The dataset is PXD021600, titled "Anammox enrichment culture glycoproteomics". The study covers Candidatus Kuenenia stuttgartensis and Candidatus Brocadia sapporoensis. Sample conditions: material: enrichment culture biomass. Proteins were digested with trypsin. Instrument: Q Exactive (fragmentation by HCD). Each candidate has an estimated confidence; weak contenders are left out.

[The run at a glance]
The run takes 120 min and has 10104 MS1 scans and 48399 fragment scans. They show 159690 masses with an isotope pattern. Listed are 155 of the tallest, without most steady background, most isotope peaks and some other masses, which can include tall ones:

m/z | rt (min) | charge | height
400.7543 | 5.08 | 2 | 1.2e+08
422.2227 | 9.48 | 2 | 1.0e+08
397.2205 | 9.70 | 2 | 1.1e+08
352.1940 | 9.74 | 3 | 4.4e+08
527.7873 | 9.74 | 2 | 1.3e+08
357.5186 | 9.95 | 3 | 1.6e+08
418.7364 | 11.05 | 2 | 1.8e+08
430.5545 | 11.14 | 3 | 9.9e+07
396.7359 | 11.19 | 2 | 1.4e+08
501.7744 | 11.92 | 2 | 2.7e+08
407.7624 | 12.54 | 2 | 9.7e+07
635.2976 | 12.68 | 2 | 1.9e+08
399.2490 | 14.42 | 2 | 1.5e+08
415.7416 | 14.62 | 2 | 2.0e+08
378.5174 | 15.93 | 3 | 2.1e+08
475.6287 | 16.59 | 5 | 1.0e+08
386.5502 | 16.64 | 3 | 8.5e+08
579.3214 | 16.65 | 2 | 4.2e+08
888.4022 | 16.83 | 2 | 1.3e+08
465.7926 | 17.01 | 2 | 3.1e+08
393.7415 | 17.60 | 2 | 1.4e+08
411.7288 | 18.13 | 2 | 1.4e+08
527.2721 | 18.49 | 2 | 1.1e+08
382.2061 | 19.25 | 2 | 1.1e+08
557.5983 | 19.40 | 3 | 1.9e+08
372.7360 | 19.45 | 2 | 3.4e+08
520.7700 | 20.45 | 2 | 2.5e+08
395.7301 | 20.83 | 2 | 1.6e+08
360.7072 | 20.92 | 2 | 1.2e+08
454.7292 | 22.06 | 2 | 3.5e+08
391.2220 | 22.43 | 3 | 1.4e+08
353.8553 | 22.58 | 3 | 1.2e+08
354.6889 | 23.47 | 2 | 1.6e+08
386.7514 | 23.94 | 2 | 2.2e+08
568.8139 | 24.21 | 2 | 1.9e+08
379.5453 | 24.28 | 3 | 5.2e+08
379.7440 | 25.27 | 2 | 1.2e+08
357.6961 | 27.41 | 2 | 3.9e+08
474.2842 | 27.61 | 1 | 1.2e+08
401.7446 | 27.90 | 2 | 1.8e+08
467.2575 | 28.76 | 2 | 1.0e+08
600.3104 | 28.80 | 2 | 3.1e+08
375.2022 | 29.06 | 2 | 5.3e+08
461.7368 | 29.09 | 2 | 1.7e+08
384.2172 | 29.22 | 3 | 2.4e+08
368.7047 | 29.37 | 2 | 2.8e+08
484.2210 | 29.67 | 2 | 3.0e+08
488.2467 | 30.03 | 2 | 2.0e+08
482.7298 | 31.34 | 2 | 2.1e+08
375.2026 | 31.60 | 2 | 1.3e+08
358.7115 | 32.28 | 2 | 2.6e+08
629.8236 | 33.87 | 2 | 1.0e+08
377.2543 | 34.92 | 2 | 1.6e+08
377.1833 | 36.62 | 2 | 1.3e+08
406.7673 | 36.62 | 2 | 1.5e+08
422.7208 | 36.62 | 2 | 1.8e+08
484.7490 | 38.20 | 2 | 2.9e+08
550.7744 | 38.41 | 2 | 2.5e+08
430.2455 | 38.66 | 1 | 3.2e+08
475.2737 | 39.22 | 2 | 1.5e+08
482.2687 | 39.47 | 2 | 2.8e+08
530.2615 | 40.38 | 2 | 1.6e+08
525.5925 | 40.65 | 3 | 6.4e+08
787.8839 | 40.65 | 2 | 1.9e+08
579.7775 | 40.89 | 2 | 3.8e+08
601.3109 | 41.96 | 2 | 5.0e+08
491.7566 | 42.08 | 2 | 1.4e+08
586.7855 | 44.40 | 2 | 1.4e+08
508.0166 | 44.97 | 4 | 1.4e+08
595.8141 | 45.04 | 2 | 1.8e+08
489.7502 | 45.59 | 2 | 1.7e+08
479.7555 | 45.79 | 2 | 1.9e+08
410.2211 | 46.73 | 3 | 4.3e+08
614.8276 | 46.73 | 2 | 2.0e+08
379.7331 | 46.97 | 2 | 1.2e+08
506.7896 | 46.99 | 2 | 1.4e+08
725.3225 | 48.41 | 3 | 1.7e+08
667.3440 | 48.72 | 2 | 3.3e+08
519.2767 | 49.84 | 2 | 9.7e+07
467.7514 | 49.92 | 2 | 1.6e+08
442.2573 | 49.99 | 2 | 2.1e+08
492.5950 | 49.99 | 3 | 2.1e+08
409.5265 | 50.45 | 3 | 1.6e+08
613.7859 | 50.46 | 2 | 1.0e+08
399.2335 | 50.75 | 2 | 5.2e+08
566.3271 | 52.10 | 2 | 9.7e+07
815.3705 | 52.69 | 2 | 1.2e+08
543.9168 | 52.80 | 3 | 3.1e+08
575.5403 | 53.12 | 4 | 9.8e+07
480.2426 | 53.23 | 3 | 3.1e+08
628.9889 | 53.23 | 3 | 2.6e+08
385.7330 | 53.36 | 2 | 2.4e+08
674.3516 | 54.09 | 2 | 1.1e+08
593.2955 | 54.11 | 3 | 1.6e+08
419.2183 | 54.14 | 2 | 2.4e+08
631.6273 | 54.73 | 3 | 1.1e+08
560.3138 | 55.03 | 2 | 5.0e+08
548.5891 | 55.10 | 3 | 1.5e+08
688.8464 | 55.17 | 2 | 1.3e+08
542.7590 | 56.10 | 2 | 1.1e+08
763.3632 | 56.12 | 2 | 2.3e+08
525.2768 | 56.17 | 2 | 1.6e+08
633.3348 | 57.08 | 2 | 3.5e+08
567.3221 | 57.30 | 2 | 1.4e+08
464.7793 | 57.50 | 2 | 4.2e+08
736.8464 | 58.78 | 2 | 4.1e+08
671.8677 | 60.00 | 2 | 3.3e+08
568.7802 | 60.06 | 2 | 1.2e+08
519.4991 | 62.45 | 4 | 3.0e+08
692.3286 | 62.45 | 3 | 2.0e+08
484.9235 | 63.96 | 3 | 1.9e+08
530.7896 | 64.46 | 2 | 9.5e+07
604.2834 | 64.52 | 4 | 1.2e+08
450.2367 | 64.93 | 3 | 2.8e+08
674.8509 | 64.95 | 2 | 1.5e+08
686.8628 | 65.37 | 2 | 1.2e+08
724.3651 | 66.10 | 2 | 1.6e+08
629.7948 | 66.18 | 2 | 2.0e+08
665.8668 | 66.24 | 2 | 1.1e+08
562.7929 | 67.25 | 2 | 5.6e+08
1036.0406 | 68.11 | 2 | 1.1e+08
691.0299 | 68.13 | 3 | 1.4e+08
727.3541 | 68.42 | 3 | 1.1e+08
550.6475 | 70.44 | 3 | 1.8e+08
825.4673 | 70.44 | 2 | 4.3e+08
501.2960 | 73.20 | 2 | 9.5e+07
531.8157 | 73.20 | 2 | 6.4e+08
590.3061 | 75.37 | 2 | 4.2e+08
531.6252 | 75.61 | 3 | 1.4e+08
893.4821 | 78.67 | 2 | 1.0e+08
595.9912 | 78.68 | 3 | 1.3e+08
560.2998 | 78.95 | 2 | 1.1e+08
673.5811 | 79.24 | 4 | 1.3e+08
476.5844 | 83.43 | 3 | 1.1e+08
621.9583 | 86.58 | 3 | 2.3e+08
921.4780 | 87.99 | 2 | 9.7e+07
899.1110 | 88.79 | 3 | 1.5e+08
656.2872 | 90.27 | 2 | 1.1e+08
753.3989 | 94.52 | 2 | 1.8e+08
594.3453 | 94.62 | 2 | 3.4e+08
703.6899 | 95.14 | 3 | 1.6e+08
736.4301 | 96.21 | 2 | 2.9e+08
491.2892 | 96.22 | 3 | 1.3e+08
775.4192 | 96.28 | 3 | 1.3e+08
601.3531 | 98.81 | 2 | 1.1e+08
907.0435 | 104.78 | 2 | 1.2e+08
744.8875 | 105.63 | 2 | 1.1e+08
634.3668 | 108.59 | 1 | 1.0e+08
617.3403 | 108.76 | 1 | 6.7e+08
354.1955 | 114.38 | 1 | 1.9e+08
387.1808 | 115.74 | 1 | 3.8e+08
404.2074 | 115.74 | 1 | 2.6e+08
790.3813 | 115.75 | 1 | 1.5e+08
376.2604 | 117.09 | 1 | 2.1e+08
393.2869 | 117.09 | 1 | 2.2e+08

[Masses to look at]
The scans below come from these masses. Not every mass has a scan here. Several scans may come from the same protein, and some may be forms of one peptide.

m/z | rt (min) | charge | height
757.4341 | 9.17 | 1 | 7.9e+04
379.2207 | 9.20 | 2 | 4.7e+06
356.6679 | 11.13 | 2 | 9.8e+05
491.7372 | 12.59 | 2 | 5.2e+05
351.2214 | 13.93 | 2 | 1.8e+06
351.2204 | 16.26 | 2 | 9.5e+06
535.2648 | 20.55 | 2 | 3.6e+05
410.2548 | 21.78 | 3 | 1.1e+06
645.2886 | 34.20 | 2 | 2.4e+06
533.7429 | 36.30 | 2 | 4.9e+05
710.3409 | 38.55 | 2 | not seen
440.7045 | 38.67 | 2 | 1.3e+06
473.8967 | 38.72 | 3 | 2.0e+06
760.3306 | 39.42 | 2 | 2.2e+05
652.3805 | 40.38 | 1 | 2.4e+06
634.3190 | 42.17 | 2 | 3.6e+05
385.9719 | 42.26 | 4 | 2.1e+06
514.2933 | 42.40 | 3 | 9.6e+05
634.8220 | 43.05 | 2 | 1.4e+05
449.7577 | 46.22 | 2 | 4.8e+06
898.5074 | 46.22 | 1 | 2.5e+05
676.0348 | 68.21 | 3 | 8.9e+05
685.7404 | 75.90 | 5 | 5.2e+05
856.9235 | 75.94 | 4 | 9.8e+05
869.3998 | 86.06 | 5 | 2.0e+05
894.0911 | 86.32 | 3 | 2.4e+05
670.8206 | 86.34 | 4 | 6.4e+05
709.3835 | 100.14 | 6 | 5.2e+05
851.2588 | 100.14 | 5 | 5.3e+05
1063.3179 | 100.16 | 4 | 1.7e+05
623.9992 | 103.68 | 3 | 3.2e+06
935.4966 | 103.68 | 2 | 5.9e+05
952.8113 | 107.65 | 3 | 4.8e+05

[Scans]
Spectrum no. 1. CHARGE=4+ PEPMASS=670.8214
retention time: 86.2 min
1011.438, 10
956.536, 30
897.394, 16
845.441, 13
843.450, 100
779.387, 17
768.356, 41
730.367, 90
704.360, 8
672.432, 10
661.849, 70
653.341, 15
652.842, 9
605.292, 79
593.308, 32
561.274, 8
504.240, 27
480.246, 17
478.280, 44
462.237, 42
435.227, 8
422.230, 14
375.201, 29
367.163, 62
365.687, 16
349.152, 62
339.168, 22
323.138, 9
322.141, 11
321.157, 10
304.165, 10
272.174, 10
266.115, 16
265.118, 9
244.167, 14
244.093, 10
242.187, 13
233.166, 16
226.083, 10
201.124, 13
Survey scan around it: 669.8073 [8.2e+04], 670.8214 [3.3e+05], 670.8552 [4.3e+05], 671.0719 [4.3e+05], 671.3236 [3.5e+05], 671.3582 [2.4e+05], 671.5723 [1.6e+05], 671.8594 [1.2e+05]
Sequences that fit:
  IKFDAEYEKDVMSLNEYTEAER (90%)
Protein: DevR family CRISPR-associated autoregulator (KSMBR1_0479, Q1Q4B5, Kuenenia stuttgartiensis)
Assigned peaks:
- y5, 605.292
- int. KFDA, 462.237
- y6, 768.356
- y3, 375.201
- y4, 504.240
- y7, 897.394
- b2, 242.187
- y2, 304.165
- y8, 1011.438
- b6, 704.360

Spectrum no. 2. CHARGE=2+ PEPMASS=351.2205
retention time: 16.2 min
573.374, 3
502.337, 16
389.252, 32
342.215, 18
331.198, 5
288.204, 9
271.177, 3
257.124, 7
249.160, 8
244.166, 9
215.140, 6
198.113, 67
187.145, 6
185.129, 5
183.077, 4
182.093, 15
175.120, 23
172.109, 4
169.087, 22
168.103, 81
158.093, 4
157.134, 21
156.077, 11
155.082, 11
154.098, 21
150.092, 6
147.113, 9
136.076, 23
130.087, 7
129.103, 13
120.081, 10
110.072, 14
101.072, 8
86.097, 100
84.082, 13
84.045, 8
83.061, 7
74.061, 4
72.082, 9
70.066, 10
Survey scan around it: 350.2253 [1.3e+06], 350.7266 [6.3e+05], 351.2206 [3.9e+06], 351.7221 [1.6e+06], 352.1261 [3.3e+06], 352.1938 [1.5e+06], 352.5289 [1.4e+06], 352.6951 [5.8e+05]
Sequences that fit: no confident match

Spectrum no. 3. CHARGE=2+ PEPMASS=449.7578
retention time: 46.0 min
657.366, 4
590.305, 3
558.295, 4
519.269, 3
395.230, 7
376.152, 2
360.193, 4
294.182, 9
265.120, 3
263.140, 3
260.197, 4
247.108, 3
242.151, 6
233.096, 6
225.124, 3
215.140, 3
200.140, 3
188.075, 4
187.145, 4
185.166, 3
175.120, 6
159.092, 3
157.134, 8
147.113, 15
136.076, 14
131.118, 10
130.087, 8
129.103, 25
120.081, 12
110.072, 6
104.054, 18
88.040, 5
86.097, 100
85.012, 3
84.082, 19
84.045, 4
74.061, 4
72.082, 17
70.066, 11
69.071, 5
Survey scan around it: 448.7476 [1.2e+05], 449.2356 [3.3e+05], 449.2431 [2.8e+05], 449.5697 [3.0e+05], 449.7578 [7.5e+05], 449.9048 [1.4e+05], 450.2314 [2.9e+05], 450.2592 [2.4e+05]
Sequences that fit:
  IQVYTFK (99%)
Protein: Protein YceI (yceI, Q1Q1G0, Kuenenia stuttgartiensis)
Assigned peaks:
- immonium L/I, 86.097
- y1-18, 129.103
- immonium K-17, 84.082
- immonium V, 72.082
- y1, 147.113
- immonium Y, 136.076
- immonium F, 120.081
- y2, 294.182
- y1-17, 130.087
- y3, 395.230
- b2, 242.151
- y4, 558.295
- immonium T, 74.061
- y5, 657.366
- immonium Q-17, 84.045
- b2-17, 225.124
- int. YT-18, 247.108
- int. YT, 265.120
- int. VY, 263.140

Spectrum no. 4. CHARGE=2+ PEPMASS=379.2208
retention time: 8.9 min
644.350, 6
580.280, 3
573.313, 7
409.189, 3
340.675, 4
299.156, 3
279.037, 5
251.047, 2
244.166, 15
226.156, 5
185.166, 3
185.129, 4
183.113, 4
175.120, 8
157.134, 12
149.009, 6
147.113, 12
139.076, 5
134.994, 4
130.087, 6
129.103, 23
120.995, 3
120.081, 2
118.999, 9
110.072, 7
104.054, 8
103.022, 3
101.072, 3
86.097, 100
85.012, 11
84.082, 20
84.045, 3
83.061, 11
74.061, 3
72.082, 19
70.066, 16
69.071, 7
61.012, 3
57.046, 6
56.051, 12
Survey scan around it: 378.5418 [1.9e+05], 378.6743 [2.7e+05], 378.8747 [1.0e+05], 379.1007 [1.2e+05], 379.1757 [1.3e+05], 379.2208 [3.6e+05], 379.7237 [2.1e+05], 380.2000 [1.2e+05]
Sequences that fit:
  IAGNLNR (95%)
Protein: DevR family CRISPR-associated autoregulator (KSMBR1_0479, Q1Q4B5, Kuenenia stuttgartiensis)
Assigned peaks:
- immonium L/I, 86.097
- a2, 157.134
- y1, 175.120
- y5, 573.313
- y6, 644.350
- b2, 185.129

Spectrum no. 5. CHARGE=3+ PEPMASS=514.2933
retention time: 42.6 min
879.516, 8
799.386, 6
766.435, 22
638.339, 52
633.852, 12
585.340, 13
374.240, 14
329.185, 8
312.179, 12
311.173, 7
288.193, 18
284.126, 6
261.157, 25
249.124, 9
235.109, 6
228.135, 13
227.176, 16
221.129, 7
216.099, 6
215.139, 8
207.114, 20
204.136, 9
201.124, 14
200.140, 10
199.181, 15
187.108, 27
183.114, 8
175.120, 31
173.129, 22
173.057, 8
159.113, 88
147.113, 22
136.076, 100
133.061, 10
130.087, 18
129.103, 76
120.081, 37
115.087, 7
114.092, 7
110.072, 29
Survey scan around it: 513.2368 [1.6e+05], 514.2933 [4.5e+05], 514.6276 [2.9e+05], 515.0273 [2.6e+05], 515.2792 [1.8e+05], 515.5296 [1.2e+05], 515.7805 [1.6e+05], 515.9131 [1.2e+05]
Sequences that fit:
  SVLNTFIKPTGAHR (90%)
Protein: DevR family CRISPR-associated autoregulator (KSMBR1_0479, Q1Q4B5, Kuenenia stuttgartiensis)
Assigned peaks:
- a2, 159.113
- y6, 638.339
- immonium F, 120.081
- y1, 175.120
- immonium H, 110.072
- b2, 187.108
- y7, 766.435
- y2, 312.179
- y8, 879.516
- int. LNT, 329.185
- int. LNT-18, 311.173

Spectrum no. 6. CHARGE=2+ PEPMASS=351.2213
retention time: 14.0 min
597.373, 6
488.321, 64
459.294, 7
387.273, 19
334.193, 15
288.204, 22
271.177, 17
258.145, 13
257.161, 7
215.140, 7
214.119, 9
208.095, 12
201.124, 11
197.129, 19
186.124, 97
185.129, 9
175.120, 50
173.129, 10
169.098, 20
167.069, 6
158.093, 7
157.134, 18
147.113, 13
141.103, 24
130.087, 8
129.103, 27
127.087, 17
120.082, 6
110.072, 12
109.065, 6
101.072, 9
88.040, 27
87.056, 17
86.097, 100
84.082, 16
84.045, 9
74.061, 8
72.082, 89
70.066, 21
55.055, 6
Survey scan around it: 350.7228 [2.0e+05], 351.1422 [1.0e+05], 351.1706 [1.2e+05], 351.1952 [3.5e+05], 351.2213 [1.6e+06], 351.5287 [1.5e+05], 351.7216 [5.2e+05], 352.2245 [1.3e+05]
Sequences that fit: no reliable match

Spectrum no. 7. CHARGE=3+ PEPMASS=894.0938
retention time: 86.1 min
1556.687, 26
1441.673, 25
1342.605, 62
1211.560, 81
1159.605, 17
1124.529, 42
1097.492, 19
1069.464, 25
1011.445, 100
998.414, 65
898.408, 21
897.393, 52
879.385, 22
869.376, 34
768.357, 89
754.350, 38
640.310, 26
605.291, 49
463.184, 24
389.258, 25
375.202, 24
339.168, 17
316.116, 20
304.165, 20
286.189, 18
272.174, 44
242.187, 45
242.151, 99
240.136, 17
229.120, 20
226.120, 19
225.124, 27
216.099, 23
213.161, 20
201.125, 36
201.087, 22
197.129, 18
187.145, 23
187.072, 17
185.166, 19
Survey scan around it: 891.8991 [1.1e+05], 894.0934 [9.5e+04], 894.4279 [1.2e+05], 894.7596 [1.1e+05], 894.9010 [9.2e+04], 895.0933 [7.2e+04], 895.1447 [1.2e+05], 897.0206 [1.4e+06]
Same neutral mass as scan 1, in a different charge state and at about the same time. Recurring here: that scan's b2, y2, y3, y5, y6, y7 and y8.
Sequences that fit:
  IKFDAEYEKDVMSLNEYTEAER (99%)
Protein: DevR family CRISPR-associated autoregulator (KSMBR1_0479, Q1Q4B5, Kuenenia stuttgartiensis)
Assigned peaks:
- y8, 1011.445
- y6, 768.357
- y10, 1211.560
- y11, 1342.605
- y7, 897.393
- y5, 605.291
- b2, 242.187
- y9, 1124.529
- int. SL, 201.125
- y13, 1556.687
- y12, 1441.673
- b3, 389.258
- y3, 375.202
- int. FDAE, 463.184
- y7-18, 879.385
- int. AE, 201.087
- y15-18^2, 898.408
- y2, 304.165
- int. DAE, 316.116
- int. DA, 187.072

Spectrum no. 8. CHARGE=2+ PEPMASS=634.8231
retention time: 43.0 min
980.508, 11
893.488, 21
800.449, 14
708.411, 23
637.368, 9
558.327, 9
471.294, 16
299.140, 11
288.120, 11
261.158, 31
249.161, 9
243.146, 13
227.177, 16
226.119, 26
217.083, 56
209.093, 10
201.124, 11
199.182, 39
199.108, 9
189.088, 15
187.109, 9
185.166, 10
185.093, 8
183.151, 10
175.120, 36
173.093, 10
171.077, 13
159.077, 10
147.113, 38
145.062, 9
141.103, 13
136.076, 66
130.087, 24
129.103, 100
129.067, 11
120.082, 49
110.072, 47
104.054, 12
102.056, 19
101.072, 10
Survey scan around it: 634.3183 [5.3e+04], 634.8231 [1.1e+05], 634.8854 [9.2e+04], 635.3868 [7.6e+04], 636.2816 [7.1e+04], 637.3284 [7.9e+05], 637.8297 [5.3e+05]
Sequences that fit:
  TDASGQATFTIR selected as M+1 (99%)
Protein: Peptidase metallopeptidase domain-containing protein (KsCSTR_48630, A0A6G7GXA2, Kuenenia stuttgartiensis)
Assigned peaks:
- b2, 217.083
- immonium F, 120.082
- y1, 175.120
- y6, 708.411
- y8, 893.488
- a2, 189.088
- b3, 288.120
- immonium Q, 101.072
- y5, 637.368

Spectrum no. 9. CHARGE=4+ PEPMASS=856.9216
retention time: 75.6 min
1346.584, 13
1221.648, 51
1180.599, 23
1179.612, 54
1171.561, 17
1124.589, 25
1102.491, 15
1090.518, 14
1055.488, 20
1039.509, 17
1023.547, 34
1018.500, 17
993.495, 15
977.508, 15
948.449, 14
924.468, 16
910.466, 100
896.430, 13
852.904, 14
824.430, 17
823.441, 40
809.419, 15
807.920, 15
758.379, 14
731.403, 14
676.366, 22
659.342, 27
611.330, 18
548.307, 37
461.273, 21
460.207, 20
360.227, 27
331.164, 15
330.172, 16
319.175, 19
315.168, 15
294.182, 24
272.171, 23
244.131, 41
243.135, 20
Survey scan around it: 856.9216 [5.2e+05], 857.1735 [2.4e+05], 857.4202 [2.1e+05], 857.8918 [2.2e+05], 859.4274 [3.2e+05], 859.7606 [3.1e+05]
Sequences that fit:
  DKSEIEEATNNDVLHSEKYPTISFQSTGVGK selected as M+1 (70%)
  DKSEIEEATNN[Deamidated]DVLHSEKYPTISFQSTGVGK (10%)
  DKSEIEEATN[Deamidated]NDVLHSEKYPTISFQSTGVGK (10%)
Protein: Protein YceI (yceI, Q1Q1G0, Kuenenia stuttgartiensis)
Assigned peaks (best match):
- y9, 910.466
- y12, 1221.648
- b2, 244.131
- y8, 823.441
- y6, 548.307
- y10, 1023.547
- y7-17, 659.342
- y4, 360.227
- y11, 1124.589
- y7, 676.366
- y5, 461.273
- b4, 460.207
- int. EI, 243.135
- y12^2, 611.330
- y7-17^2, 330.172
- y17-18^2, 924.468
- b3, 331.164
- int. TGVG, 315.168
- b12, 1346.584

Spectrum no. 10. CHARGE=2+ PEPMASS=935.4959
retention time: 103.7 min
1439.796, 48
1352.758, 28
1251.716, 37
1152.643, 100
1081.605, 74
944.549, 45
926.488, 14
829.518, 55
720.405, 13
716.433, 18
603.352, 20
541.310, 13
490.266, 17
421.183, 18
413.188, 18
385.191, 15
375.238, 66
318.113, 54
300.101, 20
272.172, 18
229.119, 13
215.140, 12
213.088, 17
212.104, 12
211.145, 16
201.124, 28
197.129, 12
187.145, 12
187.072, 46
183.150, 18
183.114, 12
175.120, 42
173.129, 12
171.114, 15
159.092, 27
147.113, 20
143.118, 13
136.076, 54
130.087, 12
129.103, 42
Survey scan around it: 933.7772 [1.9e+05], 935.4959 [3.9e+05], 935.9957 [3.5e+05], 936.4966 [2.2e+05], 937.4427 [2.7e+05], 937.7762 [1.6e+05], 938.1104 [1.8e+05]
Sequences that fit:
  EGMLSTVAHDLLLDVTR (99%)
Protein: Protein YceI (yceI, Q1Q1G0, Kuenenia stuttgartiensis)
Assigned peaks:
- y10, 1152.643
- y9, 1081.605
- y3, 375.238
- y7, 829.518
- b3, 318.113
- y13, 1439.796
- b2, 187.072
- y8, 944.549
- y1, 175.120
- y11, 1251.716
- y12, 1352.758
- int. LS, 201.124
- b3-18, 300.101
- y5, 603.352
- y6, 716.433
- b4-18, 413.188
- y4, 490.266
- int. VA, 171.114
- prec-18^2, 926.488
- int. DL, 229.119
- y9^2, 541.310
- y13^2, 720.405
- int. VA-28, 143.118
- int. LS-28, 173.129
- int. LS-18, 183.114

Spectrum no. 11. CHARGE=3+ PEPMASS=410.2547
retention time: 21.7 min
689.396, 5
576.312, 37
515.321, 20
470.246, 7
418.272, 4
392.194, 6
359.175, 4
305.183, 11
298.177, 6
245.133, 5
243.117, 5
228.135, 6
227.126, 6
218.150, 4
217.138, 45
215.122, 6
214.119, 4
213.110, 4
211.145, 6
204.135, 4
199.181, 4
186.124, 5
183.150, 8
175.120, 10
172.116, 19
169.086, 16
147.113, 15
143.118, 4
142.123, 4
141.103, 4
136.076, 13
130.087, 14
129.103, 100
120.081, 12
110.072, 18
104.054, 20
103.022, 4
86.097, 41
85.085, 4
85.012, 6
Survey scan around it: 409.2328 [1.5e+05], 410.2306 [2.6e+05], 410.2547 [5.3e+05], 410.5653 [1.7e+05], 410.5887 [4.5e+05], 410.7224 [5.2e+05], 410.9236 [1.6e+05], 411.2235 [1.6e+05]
Sequences that fit:
  KMINVKPLSAK (99%)
Protein: Peptidase metallopeptidase domain-containing protein (KsCSTR_48630, A0A6G7GXA2, Kuenenia stuttgartiensis)
Assigned peaks:
- y1-18, 129.103
- immonium L/I, 86.097
- y5, 515.321
- immonium M, 104.054
- y1, 147.113
- y1-17, 130.087
- y3, 305.183
- b4-17, 470.246
- int. PLS, 298.177
- b2-17, 243.117
- y2, 218.150
- int. MIN, 359.175
- y4, 418.272

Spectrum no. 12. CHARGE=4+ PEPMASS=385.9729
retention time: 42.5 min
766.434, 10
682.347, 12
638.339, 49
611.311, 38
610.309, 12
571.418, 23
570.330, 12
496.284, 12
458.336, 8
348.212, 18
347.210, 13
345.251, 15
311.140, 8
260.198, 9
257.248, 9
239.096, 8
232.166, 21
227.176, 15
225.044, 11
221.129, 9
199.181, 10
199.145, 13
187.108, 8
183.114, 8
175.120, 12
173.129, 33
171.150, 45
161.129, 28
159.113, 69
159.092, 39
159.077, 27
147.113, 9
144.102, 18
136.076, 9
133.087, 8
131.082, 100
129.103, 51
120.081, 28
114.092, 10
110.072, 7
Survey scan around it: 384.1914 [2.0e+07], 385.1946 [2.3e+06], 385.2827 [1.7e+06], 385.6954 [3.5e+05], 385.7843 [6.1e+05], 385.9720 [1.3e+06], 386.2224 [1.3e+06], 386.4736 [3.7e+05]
The same neutral mass as scan 5, in a different charge state and at about the same time. The peaks in common include that scan's b2, y1, y6 and y7.
Sequences that fit:
  SVLNTFIKPTGAHR (90%)
Protein: DevR family CRISPR-associated autoregulator (KSMBR1_0479, Q1Q4B5, Kuenenia stuttgartiensis)
Assigned peaks:
- a2, 159.113
- y6, 638.339
- immonium F, 120.081
- y1, 175.120
- y7, 766.434
- b2, 187.108
- immonium H, 110.072

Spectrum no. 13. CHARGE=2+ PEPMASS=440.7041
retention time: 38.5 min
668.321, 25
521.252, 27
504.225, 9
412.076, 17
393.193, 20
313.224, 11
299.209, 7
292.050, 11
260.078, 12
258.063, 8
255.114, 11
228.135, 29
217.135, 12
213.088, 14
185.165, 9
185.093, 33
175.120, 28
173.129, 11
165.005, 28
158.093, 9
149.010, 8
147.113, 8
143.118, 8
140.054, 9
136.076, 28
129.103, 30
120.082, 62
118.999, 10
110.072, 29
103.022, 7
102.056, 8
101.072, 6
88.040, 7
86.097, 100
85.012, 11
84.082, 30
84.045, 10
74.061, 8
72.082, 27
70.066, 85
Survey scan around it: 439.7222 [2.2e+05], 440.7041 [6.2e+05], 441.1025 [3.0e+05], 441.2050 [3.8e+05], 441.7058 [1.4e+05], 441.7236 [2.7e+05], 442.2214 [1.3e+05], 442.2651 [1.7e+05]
Sequences that fit:
  [Gln->pyro-Glu]-QTFSVC[Carbamidomethyl]R (45%)
  none of these (55%)
Protein: CRISPR associated protein Cas6 C-terminal domain-containing protein (kuste4093, Q1Q4C1, Kuenenia stuttgartiensis), if the peptide is right
Assigned peaks:
- immonium F, 120.082
- a2, 185.093
- y1, 175.120
- immonium V, 72.082
- y4, 521.252
- y5, 668.321
- b2, 213.088
- a1, 84.045
- y4-17, 504.225
- y1-17, 158.093
- immonium T, 74.061
- immonium Q, 101.072

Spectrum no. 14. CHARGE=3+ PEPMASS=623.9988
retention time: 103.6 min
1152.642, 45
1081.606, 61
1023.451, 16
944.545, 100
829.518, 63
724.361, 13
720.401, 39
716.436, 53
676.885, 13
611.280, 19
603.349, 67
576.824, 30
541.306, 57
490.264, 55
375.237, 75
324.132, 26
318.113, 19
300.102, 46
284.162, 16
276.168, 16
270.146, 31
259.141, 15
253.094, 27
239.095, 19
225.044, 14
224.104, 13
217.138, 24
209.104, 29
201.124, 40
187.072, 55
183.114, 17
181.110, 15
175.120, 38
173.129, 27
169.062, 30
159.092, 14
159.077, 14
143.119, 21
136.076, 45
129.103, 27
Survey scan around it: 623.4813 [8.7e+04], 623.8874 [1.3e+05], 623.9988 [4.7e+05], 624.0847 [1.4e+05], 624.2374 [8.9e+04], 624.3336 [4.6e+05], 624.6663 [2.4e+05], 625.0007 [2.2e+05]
Same neutral mass as scan 10, at another charge and at about the same time. Shared peaks include that scan's y5, y6, y7, y8, y9, y9^2, y10 and y13^2.
Sequences that fit:
  EGMLSTVAHDLLLDVTR (99%)
Protein: Protein YceI (yceI, Q1Q1G0, Kuenenia stuttgartiensis)
Assigned peaks:
- y8, 944.545
- y3, 375.237
- y5, 603.349
- y7, 829.518
- y9, 1081.606
- y9^2, 541.306
- y4, 490.264
- b2, 187.072
- y6, 716.436
- b3-18, 300.102
- y10, 1152.642
- int. LS, 201.124
- y13^2, 720.401
- y1, 175.120
- y10^2, 576.824
- b2-18, 169.062
- int. AH, 209.104
- int. LS-28, 173.129
- int. HD, 253.094
- int. AHD, 324.132
- b3, 318.113
- int. LS-18, 183.114
- y2, 276.168
- y2-17, 259.141
- int. AH-28, 181.110
- a2, 159.077
- y12^2, 676.885

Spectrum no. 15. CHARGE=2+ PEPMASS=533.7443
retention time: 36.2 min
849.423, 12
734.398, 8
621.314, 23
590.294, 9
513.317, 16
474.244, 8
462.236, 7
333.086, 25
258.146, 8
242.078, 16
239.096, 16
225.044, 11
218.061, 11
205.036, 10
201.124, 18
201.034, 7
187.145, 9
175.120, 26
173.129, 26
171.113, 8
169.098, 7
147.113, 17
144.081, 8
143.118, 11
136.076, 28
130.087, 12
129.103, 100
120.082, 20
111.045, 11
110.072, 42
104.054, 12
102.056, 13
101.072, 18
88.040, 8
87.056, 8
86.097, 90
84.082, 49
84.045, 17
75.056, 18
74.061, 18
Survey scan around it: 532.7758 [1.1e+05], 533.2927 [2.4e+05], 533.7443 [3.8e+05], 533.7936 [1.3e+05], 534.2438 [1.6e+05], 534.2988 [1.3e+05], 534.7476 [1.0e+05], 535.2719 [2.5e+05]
Sequences that fit:
  GC[Carbamidomethyl]DIFNANR (99%)
Protein: DevR family CRISPR-associated autoregulator (KSMBR1_0479, Q1Q4B5, Kuenenia stuttgartiensis)
Assigned peaks:
- immonium L/I, 86.097
- y1, 175.120
- b3, 333.086
- y5, 621.314
- immonium F, 120.082
- y7, 849.423
- b2, 218.061
- immonium N, 87.056
- y4, 474.244
- y6, 734.398
- immonium D, 88.040

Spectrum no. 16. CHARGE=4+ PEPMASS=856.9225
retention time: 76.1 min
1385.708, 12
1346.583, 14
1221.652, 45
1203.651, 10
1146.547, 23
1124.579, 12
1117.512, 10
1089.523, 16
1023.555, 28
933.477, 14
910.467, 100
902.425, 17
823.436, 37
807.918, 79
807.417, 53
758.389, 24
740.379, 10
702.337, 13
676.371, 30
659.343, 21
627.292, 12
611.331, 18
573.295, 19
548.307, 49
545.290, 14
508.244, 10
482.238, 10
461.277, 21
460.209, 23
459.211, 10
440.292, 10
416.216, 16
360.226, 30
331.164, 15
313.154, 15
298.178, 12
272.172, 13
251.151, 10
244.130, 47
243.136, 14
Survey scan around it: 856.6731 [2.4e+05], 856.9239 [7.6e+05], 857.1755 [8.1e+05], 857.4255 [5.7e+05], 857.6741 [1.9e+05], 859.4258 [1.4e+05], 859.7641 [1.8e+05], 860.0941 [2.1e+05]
Sequences that fit:
  DKSEIEEATNNDVLHSEKYPTISFQSTGVGK selected as M+1 (98%)
Protein: Protein YceI (yceI, Q1Q1G0, Kuenenia stuttgartiensis)
Assigned peaks:
- y9, 910.467
- y6, 548.307
- b2, 244.130
- y12, 1221.652
- y8, 823.436
- y7, 676.371
- y4, 360.226
- y10, 1023.555
- b4, 460.209
- y5, 461.277
- y7-17, 659.343
- b5, 573.295
- y12^2, 611.331
- b8, 902.425
- b3-18, 313.154
- b3, 331.164
- y17^2, 933.477
- b12, 1346.583
- int. EI, 243.136
- b6, 702.337
- int. HSEK, 482.238
- int. LH, 251.151
- b10, 1117.512
- int. SEKY, 508.244
- int. SEIE, 459.211
- y12-18, 1203.651

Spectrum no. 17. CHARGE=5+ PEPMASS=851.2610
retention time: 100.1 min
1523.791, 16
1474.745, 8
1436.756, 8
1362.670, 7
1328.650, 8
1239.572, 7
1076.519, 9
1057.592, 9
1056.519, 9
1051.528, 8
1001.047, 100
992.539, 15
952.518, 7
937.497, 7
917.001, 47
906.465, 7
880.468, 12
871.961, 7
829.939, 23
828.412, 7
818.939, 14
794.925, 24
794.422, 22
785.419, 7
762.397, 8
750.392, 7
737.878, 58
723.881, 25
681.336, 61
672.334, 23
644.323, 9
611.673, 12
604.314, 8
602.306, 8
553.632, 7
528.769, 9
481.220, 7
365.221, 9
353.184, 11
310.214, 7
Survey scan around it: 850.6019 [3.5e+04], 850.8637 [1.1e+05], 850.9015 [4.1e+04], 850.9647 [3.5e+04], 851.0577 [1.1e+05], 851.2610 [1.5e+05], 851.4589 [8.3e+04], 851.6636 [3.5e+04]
Sequences that fit:
  NTQHPHILDFTGIIATSTSTLPAPVLSGLNSNYRDEIKK selected as M+3 (90%)
Protein: DevR family CRISPR-associated autoregulator (KSMBR1_0479, Q1Q4B5, Kuenenia stuttgartiensis)
Assigned peaks:
- y18^2, 1001.047
- b12^2, 681.336
- b13^2, 737.878
- y16^2, 917.001
- b14^2+i, 794.925
- b15^2, 829.939
- b12-18^2, 672.334
- b14^2, 794.422
- y13, 1523.791
- y18-17^2, 992.539
- y14^2, 818.939
- y16^3, 611.673
- b16^2, 880.468
- y19^2, 1057.592
- b9^2, 528.769
- b9, 1056.519
- int. PAPV, 365.221
- b13, 1474.745
- y13^2, 762.397
- b10^2, 602.306
- y12, 1436.756
- y17^2, 952.518
- b4, 481.220
- b16-17^2, 871.961
- int. PVL, 310.214
- b14-18^2, 785.419
- b7, 828.412
- b21^3, 750.392
- b15^3, 553.632

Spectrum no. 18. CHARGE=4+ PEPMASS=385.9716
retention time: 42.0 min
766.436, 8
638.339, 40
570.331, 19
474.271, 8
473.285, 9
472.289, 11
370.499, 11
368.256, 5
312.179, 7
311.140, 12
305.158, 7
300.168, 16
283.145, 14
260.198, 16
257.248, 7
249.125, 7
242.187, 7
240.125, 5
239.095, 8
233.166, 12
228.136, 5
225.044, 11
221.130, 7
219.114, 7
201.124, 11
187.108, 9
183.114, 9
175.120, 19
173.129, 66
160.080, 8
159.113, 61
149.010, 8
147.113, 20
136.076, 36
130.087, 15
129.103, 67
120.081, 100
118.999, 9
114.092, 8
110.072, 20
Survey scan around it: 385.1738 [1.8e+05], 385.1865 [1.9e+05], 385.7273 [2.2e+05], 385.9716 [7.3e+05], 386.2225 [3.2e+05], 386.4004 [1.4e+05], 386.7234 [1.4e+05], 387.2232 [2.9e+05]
The same neutral mass as scan 5, in a different charge state. The peaks in common include that scan's b2, y1, y2, y6 and y7.
Sequences that fit:
  SVLNTFIKPTGAHR (90%)
Protein: DevR family CRISPR-associated autoregulator (KSMBR1_0479, Q1Q4B5, Kuenenia stuttgartiensis)
Assigned peaks:
- immonium F, 120.081
- a2, 159.113
- y6, 638.339
- immonium H, 110.072
- y1, 175.120
- b2, 187.108
- y7, 766.436
- y2, 312.179

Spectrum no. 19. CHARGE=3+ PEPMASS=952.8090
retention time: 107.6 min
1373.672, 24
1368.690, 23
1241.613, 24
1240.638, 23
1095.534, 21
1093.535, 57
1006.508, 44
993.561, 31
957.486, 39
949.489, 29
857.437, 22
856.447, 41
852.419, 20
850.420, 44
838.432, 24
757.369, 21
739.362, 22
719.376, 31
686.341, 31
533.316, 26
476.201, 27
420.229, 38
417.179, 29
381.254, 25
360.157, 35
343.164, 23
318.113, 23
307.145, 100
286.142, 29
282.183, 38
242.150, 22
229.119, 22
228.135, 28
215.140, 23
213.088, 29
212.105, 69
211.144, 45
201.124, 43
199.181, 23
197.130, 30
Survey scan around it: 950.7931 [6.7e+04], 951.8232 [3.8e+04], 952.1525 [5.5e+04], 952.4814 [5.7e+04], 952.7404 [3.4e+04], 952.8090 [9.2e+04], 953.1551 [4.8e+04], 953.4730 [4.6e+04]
Sequences that fit:
  TTTGDPIAVTPFDGLGAFSGVMADIIC[Carbamidomethyl]K selected as M+2 (99%)
Protein: DevR family CRISPR-associated autoregulator (KSMBR1_0479, Q1Q4B5, Kuenenia stuttgartiensis)
Assigned peaks:
- y2, 307.145
- y10, 1093.535
- int. PI, 211.144
- y7, 850.420
- y9, 1006.508
- int. VT, 201.124
- b9, 856.447
- b10, 957.486
- y3, 420.229
- int. PIA, 282.183
- int. PFD, 360.157
- b7, 686.341
- y6, 719.376
- y8, 949.489
- b3-18, 286.142
- int. PFDG, 417.179
- int. DP, 213.088
- int. GLG, 228.135
- b5, 476.201
- y4, 533.316
- int. PIAV, 381.254
- b14, 1373.672
- b9-18, 838.432
- b4-18, 343.164
- int. MAD, 318.113
- y13, 1368.690
- int. DI, 229.119
- b8-18, 739.362
- int. LGA, 242.150
- b8, 757.369

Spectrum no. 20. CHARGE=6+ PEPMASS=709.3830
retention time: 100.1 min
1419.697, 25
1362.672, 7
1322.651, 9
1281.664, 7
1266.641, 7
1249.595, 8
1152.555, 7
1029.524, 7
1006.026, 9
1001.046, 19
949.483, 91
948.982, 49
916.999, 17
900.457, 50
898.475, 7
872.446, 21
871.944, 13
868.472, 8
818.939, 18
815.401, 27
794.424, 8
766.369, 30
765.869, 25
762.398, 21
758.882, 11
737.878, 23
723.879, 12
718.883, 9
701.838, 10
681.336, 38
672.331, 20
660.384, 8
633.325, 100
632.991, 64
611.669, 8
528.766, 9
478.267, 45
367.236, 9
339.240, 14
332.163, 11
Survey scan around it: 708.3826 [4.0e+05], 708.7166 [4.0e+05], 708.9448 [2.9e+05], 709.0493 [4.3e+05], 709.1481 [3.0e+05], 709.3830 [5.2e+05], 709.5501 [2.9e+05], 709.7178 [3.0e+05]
Sequences that fit:
  NTQHPHILDFTGIIATSTSTLPAPVLSGLNSNYRDEIKK selected as M+2 (90%)
Protein: DevR family CRISPR-associated autoregulator (KSMBR1_0479, Q1Q4B5, Kuenenia stuttgartiensis)
Assigned peaks:
- b12^2, 681.336
- b13^2, 737.878
- b16-17^2+i, 872.446
- y13^2, 762.398
- b12-18^2, 672.331
- y18^2, 1001.046
- y14^2, 818.939
- y16^2, 916.999
- b16-17^2, 871.944
- y12^2, 718.883
- b9^2, 528.766
- y16^3, 611.669
- b14^2, 794.424
- y15^2, 868.472
- y10, 1266.641

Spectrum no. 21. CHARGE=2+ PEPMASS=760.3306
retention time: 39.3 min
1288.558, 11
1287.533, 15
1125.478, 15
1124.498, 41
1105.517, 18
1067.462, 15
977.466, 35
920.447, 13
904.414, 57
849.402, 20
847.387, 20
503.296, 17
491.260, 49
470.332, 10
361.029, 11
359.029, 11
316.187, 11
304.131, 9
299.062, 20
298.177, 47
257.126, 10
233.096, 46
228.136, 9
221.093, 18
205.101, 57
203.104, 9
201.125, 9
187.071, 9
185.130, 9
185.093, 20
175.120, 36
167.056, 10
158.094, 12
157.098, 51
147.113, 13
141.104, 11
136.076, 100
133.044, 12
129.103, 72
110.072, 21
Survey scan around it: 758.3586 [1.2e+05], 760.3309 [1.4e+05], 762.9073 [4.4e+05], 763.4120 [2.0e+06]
Sequences that fit:
  TMYGYGSPGDTSQR (99%)
Protein: Peptidase metallopeptidase domain-containing protein (KsCSTR_48630, A0A6G7GXA2, Kuenenia stuttgartiensis)
Assigned peaks:
- immonium Y, 136.076
- y9, 904.414
- a2, 205.101
- int. SP-28, 157.098
- y4, 491.260
- b2, 233.096
- y11, 1124.498
- y1, 175.120
- y8, 847.387
- int. SP, 185.093
- int. YG, 221.093
- y10, 1067.462
- y1-17, 158.094

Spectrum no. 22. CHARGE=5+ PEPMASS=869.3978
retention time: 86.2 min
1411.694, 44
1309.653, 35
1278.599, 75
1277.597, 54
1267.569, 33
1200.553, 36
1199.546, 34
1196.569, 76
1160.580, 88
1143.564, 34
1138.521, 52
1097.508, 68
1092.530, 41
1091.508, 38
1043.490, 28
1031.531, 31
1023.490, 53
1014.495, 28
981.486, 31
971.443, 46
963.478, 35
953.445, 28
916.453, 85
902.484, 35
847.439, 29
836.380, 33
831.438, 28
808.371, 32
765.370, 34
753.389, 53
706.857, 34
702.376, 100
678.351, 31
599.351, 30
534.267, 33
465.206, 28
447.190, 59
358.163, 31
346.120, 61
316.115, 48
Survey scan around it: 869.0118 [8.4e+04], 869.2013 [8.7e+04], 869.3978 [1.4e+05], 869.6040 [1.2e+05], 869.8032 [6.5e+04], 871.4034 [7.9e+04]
Sequences that fit:
  NTWSTDGSSDKFDVQN[Deamidated]VGTHELGHSLSLEDLYDKSDSEK selected as M+1 (25%)
  N[Deamidated]TWSTDGSSDKFDVQNVGTHELGHSLSLEDLYDKSDSEK selected as M+1 (20%)
  NTWSTDGSSDKFDVQNVGTHELGHSLSLEDLYDKSDSEK selected as M+2 (5%)
  NTWSTDGSSDKFDVQ[Deamidated]NVGTHELGHSLSLEDLYDKSDSEK selected as M+1 (5%)
  none of these (45%)
Protein: Peptidase metallopeptidase domain-containing protein (KsCSTR_48630, A0A6G7GXA2, Kuenenia stuttgartiensis), if the peptide is right
Assigned peaks (best match):
- y8, 971.443
- y10+i, 1200.553
- y10, 1199.546
- y7, 808.371
- y17-17^2, 953.445

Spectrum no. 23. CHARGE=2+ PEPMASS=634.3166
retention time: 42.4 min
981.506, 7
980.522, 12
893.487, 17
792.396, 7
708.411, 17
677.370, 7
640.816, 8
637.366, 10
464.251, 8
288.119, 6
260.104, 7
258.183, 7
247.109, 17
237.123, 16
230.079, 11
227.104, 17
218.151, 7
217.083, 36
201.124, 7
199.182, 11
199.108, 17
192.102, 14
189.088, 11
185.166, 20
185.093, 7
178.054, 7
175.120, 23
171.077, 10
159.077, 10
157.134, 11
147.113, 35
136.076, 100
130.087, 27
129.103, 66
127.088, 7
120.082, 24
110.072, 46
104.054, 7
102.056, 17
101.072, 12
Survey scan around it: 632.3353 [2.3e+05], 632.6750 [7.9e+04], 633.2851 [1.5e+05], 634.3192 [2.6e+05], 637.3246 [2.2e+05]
Sequences that fit:
  TDASGQATFTIR (90%)
Protein: Peptidase metallopeptidase domain-containing protein (KsCSTR_48630, A0A6G7GXA2, Kuenenia stuttgartiensis)
Assigned peaks:
- b2, 217.083
- immonium F, 120.082
- y1, 175.120
- y6, 708.411
- y8, 893.487
- immonium Q, 101.072
- y9, 980.522
- a2, 189.088
- y5, 637.366
- b3, 288.119

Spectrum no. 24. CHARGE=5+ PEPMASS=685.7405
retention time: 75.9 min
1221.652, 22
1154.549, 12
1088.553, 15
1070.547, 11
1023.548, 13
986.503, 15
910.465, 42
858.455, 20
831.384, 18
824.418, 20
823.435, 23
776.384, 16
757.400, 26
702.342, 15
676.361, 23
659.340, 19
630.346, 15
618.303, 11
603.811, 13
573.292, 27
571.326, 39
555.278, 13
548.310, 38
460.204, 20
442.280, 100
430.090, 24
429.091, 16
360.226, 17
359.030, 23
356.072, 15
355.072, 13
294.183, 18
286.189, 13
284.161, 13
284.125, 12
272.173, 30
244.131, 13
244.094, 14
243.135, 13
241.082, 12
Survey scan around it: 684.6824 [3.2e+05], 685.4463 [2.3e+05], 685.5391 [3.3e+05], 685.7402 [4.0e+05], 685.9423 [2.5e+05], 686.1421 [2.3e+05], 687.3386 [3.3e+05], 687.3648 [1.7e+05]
Sequences that fit:
  DKSEIEEATNNDVLHSEKYPTISFQSTGVGK selected as M+1 (80%)
  none of these (20%)
Protein: Protein YceI (yceI, Q1Q1G0, Kuenenia stuttgartiensis), if the peptide is right
Assigned peaks:
- y9, 910.465
- y6, 548.310
- b5, 573.292
- y7, 676.361
- y8, 823.435
- y12, 1221.652
- b4, 460.204
- y7-17, 659.340
- b7, 831.384
- y4, 360.226
- y20-17^2, 1088.553
- b6, 702.342
- b2, 244.131
- y10, 1023.548
- b5-18, 555.278

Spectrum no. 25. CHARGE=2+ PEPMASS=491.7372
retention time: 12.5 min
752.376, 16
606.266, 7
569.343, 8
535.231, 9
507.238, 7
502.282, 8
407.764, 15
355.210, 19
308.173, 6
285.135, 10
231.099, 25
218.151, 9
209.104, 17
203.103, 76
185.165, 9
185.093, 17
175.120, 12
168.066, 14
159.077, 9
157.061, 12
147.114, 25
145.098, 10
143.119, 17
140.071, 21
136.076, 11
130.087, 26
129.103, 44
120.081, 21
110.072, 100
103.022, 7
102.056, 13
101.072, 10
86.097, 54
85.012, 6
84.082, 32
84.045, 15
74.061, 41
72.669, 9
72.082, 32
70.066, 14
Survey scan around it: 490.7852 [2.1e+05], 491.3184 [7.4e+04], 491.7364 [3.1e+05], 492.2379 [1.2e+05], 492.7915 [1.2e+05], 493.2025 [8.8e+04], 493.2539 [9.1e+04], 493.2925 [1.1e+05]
Sequences that fit:
  TESYFHAK (99%)
Protein: DevR family CRISPR-associated autoregulator (KSMBR1_0479, Q1Q4B5, Kuenenia stuttgartiensis)
Assigned peaks:
- immonium H, 110.072
- a2, 203.103
- y1-18, 129.103
- a1, 74.061
- immonium K-17, 84.082
- y1-17, 130.087
- y1, 147.114
- b2, 231.099
- immonium F, 120.081
- y3, 355.210
- int. HA, 209.104
- y6, 752.376
- immonium E-18, 84.045
- immonium E, 102.056
- immonium Y, 136.076
- int. FH, 285.135
- y2, 218.151
- int. SYFH, 535.231
- y4, 502.282

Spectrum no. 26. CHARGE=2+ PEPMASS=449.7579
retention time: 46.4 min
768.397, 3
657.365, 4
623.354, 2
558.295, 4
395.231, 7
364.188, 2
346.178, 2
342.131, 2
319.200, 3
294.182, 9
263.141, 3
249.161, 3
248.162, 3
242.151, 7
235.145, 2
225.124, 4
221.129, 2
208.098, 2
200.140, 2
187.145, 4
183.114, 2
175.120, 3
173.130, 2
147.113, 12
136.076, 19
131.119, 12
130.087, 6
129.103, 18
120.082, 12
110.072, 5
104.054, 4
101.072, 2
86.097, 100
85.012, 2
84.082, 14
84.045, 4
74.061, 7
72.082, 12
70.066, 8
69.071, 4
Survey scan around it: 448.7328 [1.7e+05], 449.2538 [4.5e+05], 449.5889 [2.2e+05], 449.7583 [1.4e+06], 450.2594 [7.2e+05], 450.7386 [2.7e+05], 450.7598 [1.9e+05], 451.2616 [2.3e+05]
The same precursor as scan 3 and at about the same time. Recurring here: that scan's b2, y1, y2, y3, y4 and y5.
Sequences that fit:
  IQVYTFK (99%)
Protein: Protein YceI (yceI, Q1Q1G0, Kuenenia stuttgartiensis)
Assigned peaks:
- immonium L/I, 86.097
- immonium Y, 136.076
- y1-18, 129.103
- immonium K-17, 84.082
- y1, 147.113
- immonium V, 72.082
- immonium F, 120.082
- y2, 294.182
- b2, 242.151
- y3, 395.231
- immonium T, 74.061
- y1-17, 130.087
- y5, 657.365
- y4, 558.295
- immonium Q-17, 84.045
- b2-17, 225.124
- int. VY, 263.141
- y6-17, 768.397
- int. VYT, 364.188
- int. VYT-18, 346.178
- immonium Q, 101.072
- int. VY-28, 235.145

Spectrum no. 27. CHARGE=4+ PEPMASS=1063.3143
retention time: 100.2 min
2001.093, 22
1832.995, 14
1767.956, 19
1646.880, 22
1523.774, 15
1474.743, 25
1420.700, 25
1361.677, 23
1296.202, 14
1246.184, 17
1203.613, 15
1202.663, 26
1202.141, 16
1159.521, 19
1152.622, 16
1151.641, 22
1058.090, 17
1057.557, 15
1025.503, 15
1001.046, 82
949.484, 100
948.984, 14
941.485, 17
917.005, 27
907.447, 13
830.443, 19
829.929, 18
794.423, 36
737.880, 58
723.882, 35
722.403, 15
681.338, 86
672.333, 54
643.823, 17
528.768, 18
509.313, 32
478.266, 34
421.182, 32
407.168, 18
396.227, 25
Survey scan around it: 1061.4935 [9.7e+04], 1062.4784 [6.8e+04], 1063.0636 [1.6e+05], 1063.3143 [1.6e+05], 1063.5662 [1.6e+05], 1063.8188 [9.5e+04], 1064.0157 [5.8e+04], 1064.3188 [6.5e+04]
Sequences that fit:
  NTQHPHILDFTGIIATSTSTLPAPVLSGLNSNYRDEIKK selected as M+1 (90%)
Protein: DevR family CRISPR-associated autoregulator (KSMBR1_0479, Q1Q4B5, Kuenenia stuttgartiensis)
Assigned peaks:
- b12^2, 681.338
- y18^2, 1001.046
- b13^2, 737.880
- b12-18^2, 672.333
- b14^2, 794.423
- y16^2, 917.005
- b13, 1474.743
- b12, 1361.677
- y21^2, 1151.641
- y18, 2001.093
- y33^2, 1767.956
- b9^2, 528.768
- b15^2, 829.929
- b8, 941.485
- b11-18^2, 643.823
- y22^2, 1202.141
- y9, 1152.622
- b10, 1203.613
- y13, 1523.774
- y16, 1832.995
- y24^2, 1296.202

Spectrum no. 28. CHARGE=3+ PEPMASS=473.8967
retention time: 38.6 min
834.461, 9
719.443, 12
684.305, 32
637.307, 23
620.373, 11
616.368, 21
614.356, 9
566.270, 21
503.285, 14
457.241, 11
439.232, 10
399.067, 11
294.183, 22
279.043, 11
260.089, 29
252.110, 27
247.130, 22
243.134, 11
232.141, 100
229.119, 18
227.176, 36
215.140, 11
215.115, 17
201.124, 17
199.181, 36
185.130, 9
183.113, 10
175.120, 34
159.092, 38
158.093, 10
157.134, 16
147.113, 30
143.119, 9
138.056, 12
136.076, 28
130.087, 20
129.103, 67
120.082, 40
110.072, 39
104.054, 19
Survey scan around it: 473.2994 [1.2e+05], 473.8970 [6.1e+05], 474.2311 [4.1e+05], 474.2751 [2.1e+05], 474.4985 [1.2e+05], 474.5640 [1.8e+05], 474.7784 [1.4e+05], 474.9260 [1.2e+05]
Sequences that fit:
  NHTVNAVSGDMFK (99%)
Protein: DevR family CRISPR-associated autoregulator (KSMBR1_0479, Q1Q4B5, Kuenenia stuttgartiensis)
Assigned peaks:
- y1-18, 129.103
- immonium F, 120.082
- immonium H, 110.072
- y6, 684.305
- y1, 147.113
- int. SGD, 260.089
- b2, 252.110
- b6, 637.307
- y2, 294.183
- b5, 566.270
- y1-17, 130.087
- immonium M, 104.054

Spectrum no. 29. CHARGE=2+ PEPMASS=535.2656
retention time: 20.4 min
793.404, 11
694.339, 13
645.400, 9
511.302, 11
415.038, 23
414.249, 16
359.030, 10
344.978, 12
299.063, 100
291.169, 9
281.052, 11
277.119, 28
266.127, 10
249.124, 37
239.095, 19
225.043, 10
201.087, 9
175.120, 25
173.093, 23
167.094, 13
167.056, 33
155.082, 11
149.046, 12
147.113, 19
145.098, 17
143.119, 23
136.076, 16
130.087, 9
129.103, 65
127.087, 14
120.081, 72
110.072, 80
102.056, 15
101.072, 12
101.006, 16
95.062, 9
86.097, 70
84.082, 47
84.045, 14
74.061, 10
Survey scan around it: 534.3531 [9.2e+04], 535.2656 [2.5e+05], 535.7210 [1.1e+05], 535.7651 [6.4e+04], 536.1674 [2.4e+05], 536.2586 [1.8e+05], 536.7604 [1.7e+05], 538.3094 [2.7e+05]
Sequences that fit:
  FEVSTTNSGK (80%)
  none of these (20%)
Protein: Peptidase metallopeptidase domain-containing protein (KsCSTR_48630, A0A6G7GXA2, Kuenenia stuttgartiensis), if the peptide is right
Assigned peaks:
- immonium F, 120.081
- y1-18, 129.103
- immonium K-17, 84.082
- a2, 249.124
- b2, 277.119
- y1, 147.113
- immonium E, 102.056
- immonium E-18, 84.045
- y7, 694.339
- y8, 793.404
- immonium T, 74.061
- y3, 291.169
- y1-17, 130.087

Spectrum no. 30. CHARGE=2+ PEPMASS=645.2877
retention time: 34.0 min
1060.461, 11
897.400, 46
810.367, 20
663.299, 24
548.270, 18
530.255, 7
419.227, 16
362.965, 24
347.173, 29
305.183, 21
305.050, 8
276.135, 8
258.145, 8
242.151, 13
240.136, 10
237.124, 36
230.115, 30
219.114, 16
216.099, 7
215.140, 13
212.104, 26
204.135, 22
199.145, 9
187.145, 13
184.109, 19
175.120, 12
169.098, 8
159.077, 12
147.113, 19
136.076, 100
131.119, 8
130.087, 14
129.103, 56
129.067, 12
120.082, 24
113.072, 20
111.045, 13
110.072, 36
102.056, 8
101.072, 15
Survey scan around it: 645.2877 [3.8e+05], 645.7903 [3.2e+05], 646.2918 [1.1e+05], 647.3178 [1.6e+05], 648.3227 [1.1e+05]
Sequences that fit:
  AGTYSFDENTGK (99%)
Protein: Protein YceI (yceI, Q1Q1G0, Kuenenia stuttgartiensis)
Assigned peaks:
- immonium Y, 136.076
- y1-18, 129.103
- y8, 897.400
- b3, 230.115
- b3-18, 212.104
- immonium F, 120.082
- y6, 663.299
- y2, 204.135
- y3, 305.183
- y7, 810.367
- y1, 147.113
- y5, 548.270
- y4, 419.227
- a2, 101.072
- y1-17, 130.087
- b2, 129.067
- int. GT, 159.077
- y9, 1060.461
- immonium E, 102.056
- y5-18, 530.255
- int. NT, 216.099

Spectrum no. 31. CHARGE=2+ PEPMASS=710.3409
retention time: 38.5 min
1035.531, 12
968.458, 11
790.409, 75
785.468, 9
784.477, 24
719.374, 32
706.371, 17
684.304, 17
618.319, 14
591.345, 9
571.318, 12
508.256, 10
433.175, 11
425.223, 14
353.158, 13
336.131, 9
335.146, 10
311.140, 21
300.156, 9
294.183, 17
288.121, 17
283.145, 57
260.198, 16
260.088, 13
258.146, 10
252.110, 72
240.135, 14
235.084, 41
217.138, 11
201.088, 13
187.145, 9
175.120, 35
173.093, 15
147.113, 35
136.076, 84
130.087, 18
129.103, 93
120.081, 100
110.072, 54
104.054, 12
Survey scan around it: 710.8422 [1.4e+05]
Same neutral mass as scan 28, at another charge and at about the same time. Recurring here: scan 28's b2, y1, y2 and y6.
Sequences that fit:
  NHTVNAVSGDMFK (99%)
Protein: DevR family CRISPR-associated autoregulator (KSMBR1_0479, Q1Q4B5, Kuenenia stuttgartiensis)
Assigned peaks:
- immonium F, 120.081
- y1-18, 129.103
- b2, 252.110
- immonium H, 110.072
- b2-17, 235.084
- y1, 147.113
- y1-17, 130.087
- y6, 684.304
- y2, 294.183
- y3, 425.223
- int. AVS-18, 240.135
- b3, 353.158
- int. SGD, 260.088
- immonium M, 104.054
- y9, 968.458
- b3-18, 335.146
- int. AVS, 258.146
- b3-17, 336.131

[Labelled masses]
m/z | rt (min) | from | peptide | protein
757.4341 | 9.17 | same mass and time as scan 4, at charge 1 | IAGNLNR | DevR family CRISPR-associated autoregulator (Q1Q4B5)
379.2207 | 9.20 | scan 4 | IAGNLNR | DevR family CRISPR-associated autoregulator (Q1Q4B5)
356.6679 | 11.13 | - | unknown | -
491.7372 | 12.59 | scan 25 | TESYFHAK | DevR family CRISPR-associated autoregulator (Q1Q4B5)
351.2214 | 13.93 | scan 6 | unknown | -
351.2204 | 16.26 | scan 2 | unknown | -
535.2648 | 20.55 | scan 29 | FEVSTTNSGK (uncertain) | Peptidase metallopeptidase domain-containing protein (A0A6G7GXA2), if the peptide is right
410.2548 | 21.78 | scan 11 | KMINVKPLSAK | Peptidase metallopeptidase domain-containing protein (A0A6G7GXA2)
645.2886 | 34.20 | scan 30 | AGTYSFDENTGK | yceI
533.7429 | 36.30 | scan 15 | GC[Carbamidomethyl]DIFNANR | DevR family CRISPR-associated autoregulator (Q1Q4B5)
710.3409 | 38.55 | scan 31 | NHTVNAVSGDMFK | DevR family CRISPR-associated autoregulator (Q1Q4B5)
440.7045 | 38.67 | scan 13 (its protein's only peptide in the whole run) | [Gln->pyro-Glu]-QTFSVC[Carbamidomethyl]R (only a guess) | CRISPR associated protein Cas6 C-terminal domain-containing protein (Q1Q4C1), if the peptide is right (rests on one peptide)
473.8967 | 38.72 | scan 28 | NHTVNAVSGDMFK | DevR family CRISPR-associated autoregulator (Q1Q4B5)
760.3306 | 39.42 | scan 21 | TMYGYGSPGDTSQR | Peptidase metallopeptidase domain-containing protein (A0A6G7GXA2)
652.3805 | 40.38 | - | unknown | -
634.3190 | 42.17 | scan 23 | TDASGQATFTIR | Peptidase metallopeptidase domain-containing protein (A0A6G7GXA2)
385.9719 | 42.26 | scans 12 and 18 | SVLNTFIKPTGAHR | DevR family CRISPR-associated autoregulator (Q1Q4B5)
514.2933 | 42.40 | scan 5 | SVLNTFIKPTGAHR | DevR family CRISPR-associated autoregulator (Q1Q4B5)
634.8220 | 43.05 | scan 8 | TDASGQATFTIR selected as M+1 | Peptidase metallopeptidase domain-containing protein (A0A6G7GXA2)
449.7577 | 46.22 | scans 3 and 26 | IQVYTFK | yceI
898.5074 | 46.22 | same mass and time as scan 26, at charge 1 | IQVYTFK | yceI
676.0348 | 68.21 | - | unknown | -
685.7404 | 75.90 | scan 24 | DKSEIEEATNNDVLHSEKYPTISFQSTGVGK selected as M+1 (uncertain) | yceI, if the peptide is right
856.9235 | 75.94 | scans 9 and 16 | DKSEIEEATNNDVLHSEKYPTISFQSTGVGK selected as M+1 | yceI
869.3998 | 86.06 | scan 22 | NTWSTDGSSDKFDVQN[Deamidated]VGTHELGHSLSLEDLYDKSDSEK selected as M+1 (only a guess) | Peptidase metallopeptidase domain-containing protein (A0A6G7GXA2), if the peptide is right
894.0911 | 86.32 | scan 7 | IKFDAEYEKDVMSLNEYTEAER | DevR family CRISPR-associated autoregulator (Q1Q4B5)
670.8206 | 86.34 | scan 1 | IKFDAEYEKDVMSLNEYTEAER | DevR family CRISPR-associated autoregulator (Q1Q4B5)
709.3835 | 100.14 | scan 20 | NTQHPHILDFTGIIATSTSTLPAPVLSGLNSNYRDEIKK selected as M+2 | DevR family CRISPR-associated autoregulator (Q1Q4B5)
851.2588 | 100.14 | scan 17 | NTQHPHILDFTGIIATSTSTLPAPVLSGLNSNYRDEIKK selected as M+3 | DevR family CRISPR-associated autoregulator (Q1Q4B5)
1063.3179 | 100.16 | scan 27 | NTQHPHILDFTGIIATSTSTLPAPVLSGLNSNYRDEIKK selected as M+1 | DevR family CRISPR-associated autoregulator (Q1Q4B5)
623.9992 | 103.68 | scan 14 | EGMLSTVAHDLLLDVTR | yceI
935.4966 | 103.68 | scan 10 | EGMLSTVAHDLLLDVTR | yceI
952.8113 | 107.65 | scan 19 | TTTGDPIAVTPFDGLGAFSGVMADIIC[Carbamidomethyl]K selected as M+2 | DevR family CRISPR-associated autoregulator (Q1Q4B5)

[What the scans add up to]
- Scans 1, 4, 5, 7, 12, 15, 17, 18, 19, 20, 25, 27, 28 and 31: 8 peptides of DevR family CRISPR-associated autoregulator (KSMBR1_0479, Q1Q4B5, Kuenenia stuttgartiensis). These scans cover residues 43-55, 76-106, 161-168 and 234-321 of its 327 residues.
- Scans 3, 9, 10, 14, 16, 26 and 30: 4 peptides of Protein YceI (yceI, Q1Q1G0, Kuenenia stuttgartiensis). These scans cover residues 5-40 and 86-116 of its 186 residues. Scan 24 may belong here too.
- Scans 8, 11, 21 and 23: 3 peptides of Peptidase metallopeptidase domain-containing protein (KsCSTR_48630, A0A6G7GXA2, Kuenenia stuttgartiensis). These scans cover residues 174-187 and 369-391 of its 420 residues. Scans 22 and 29 may belong here too.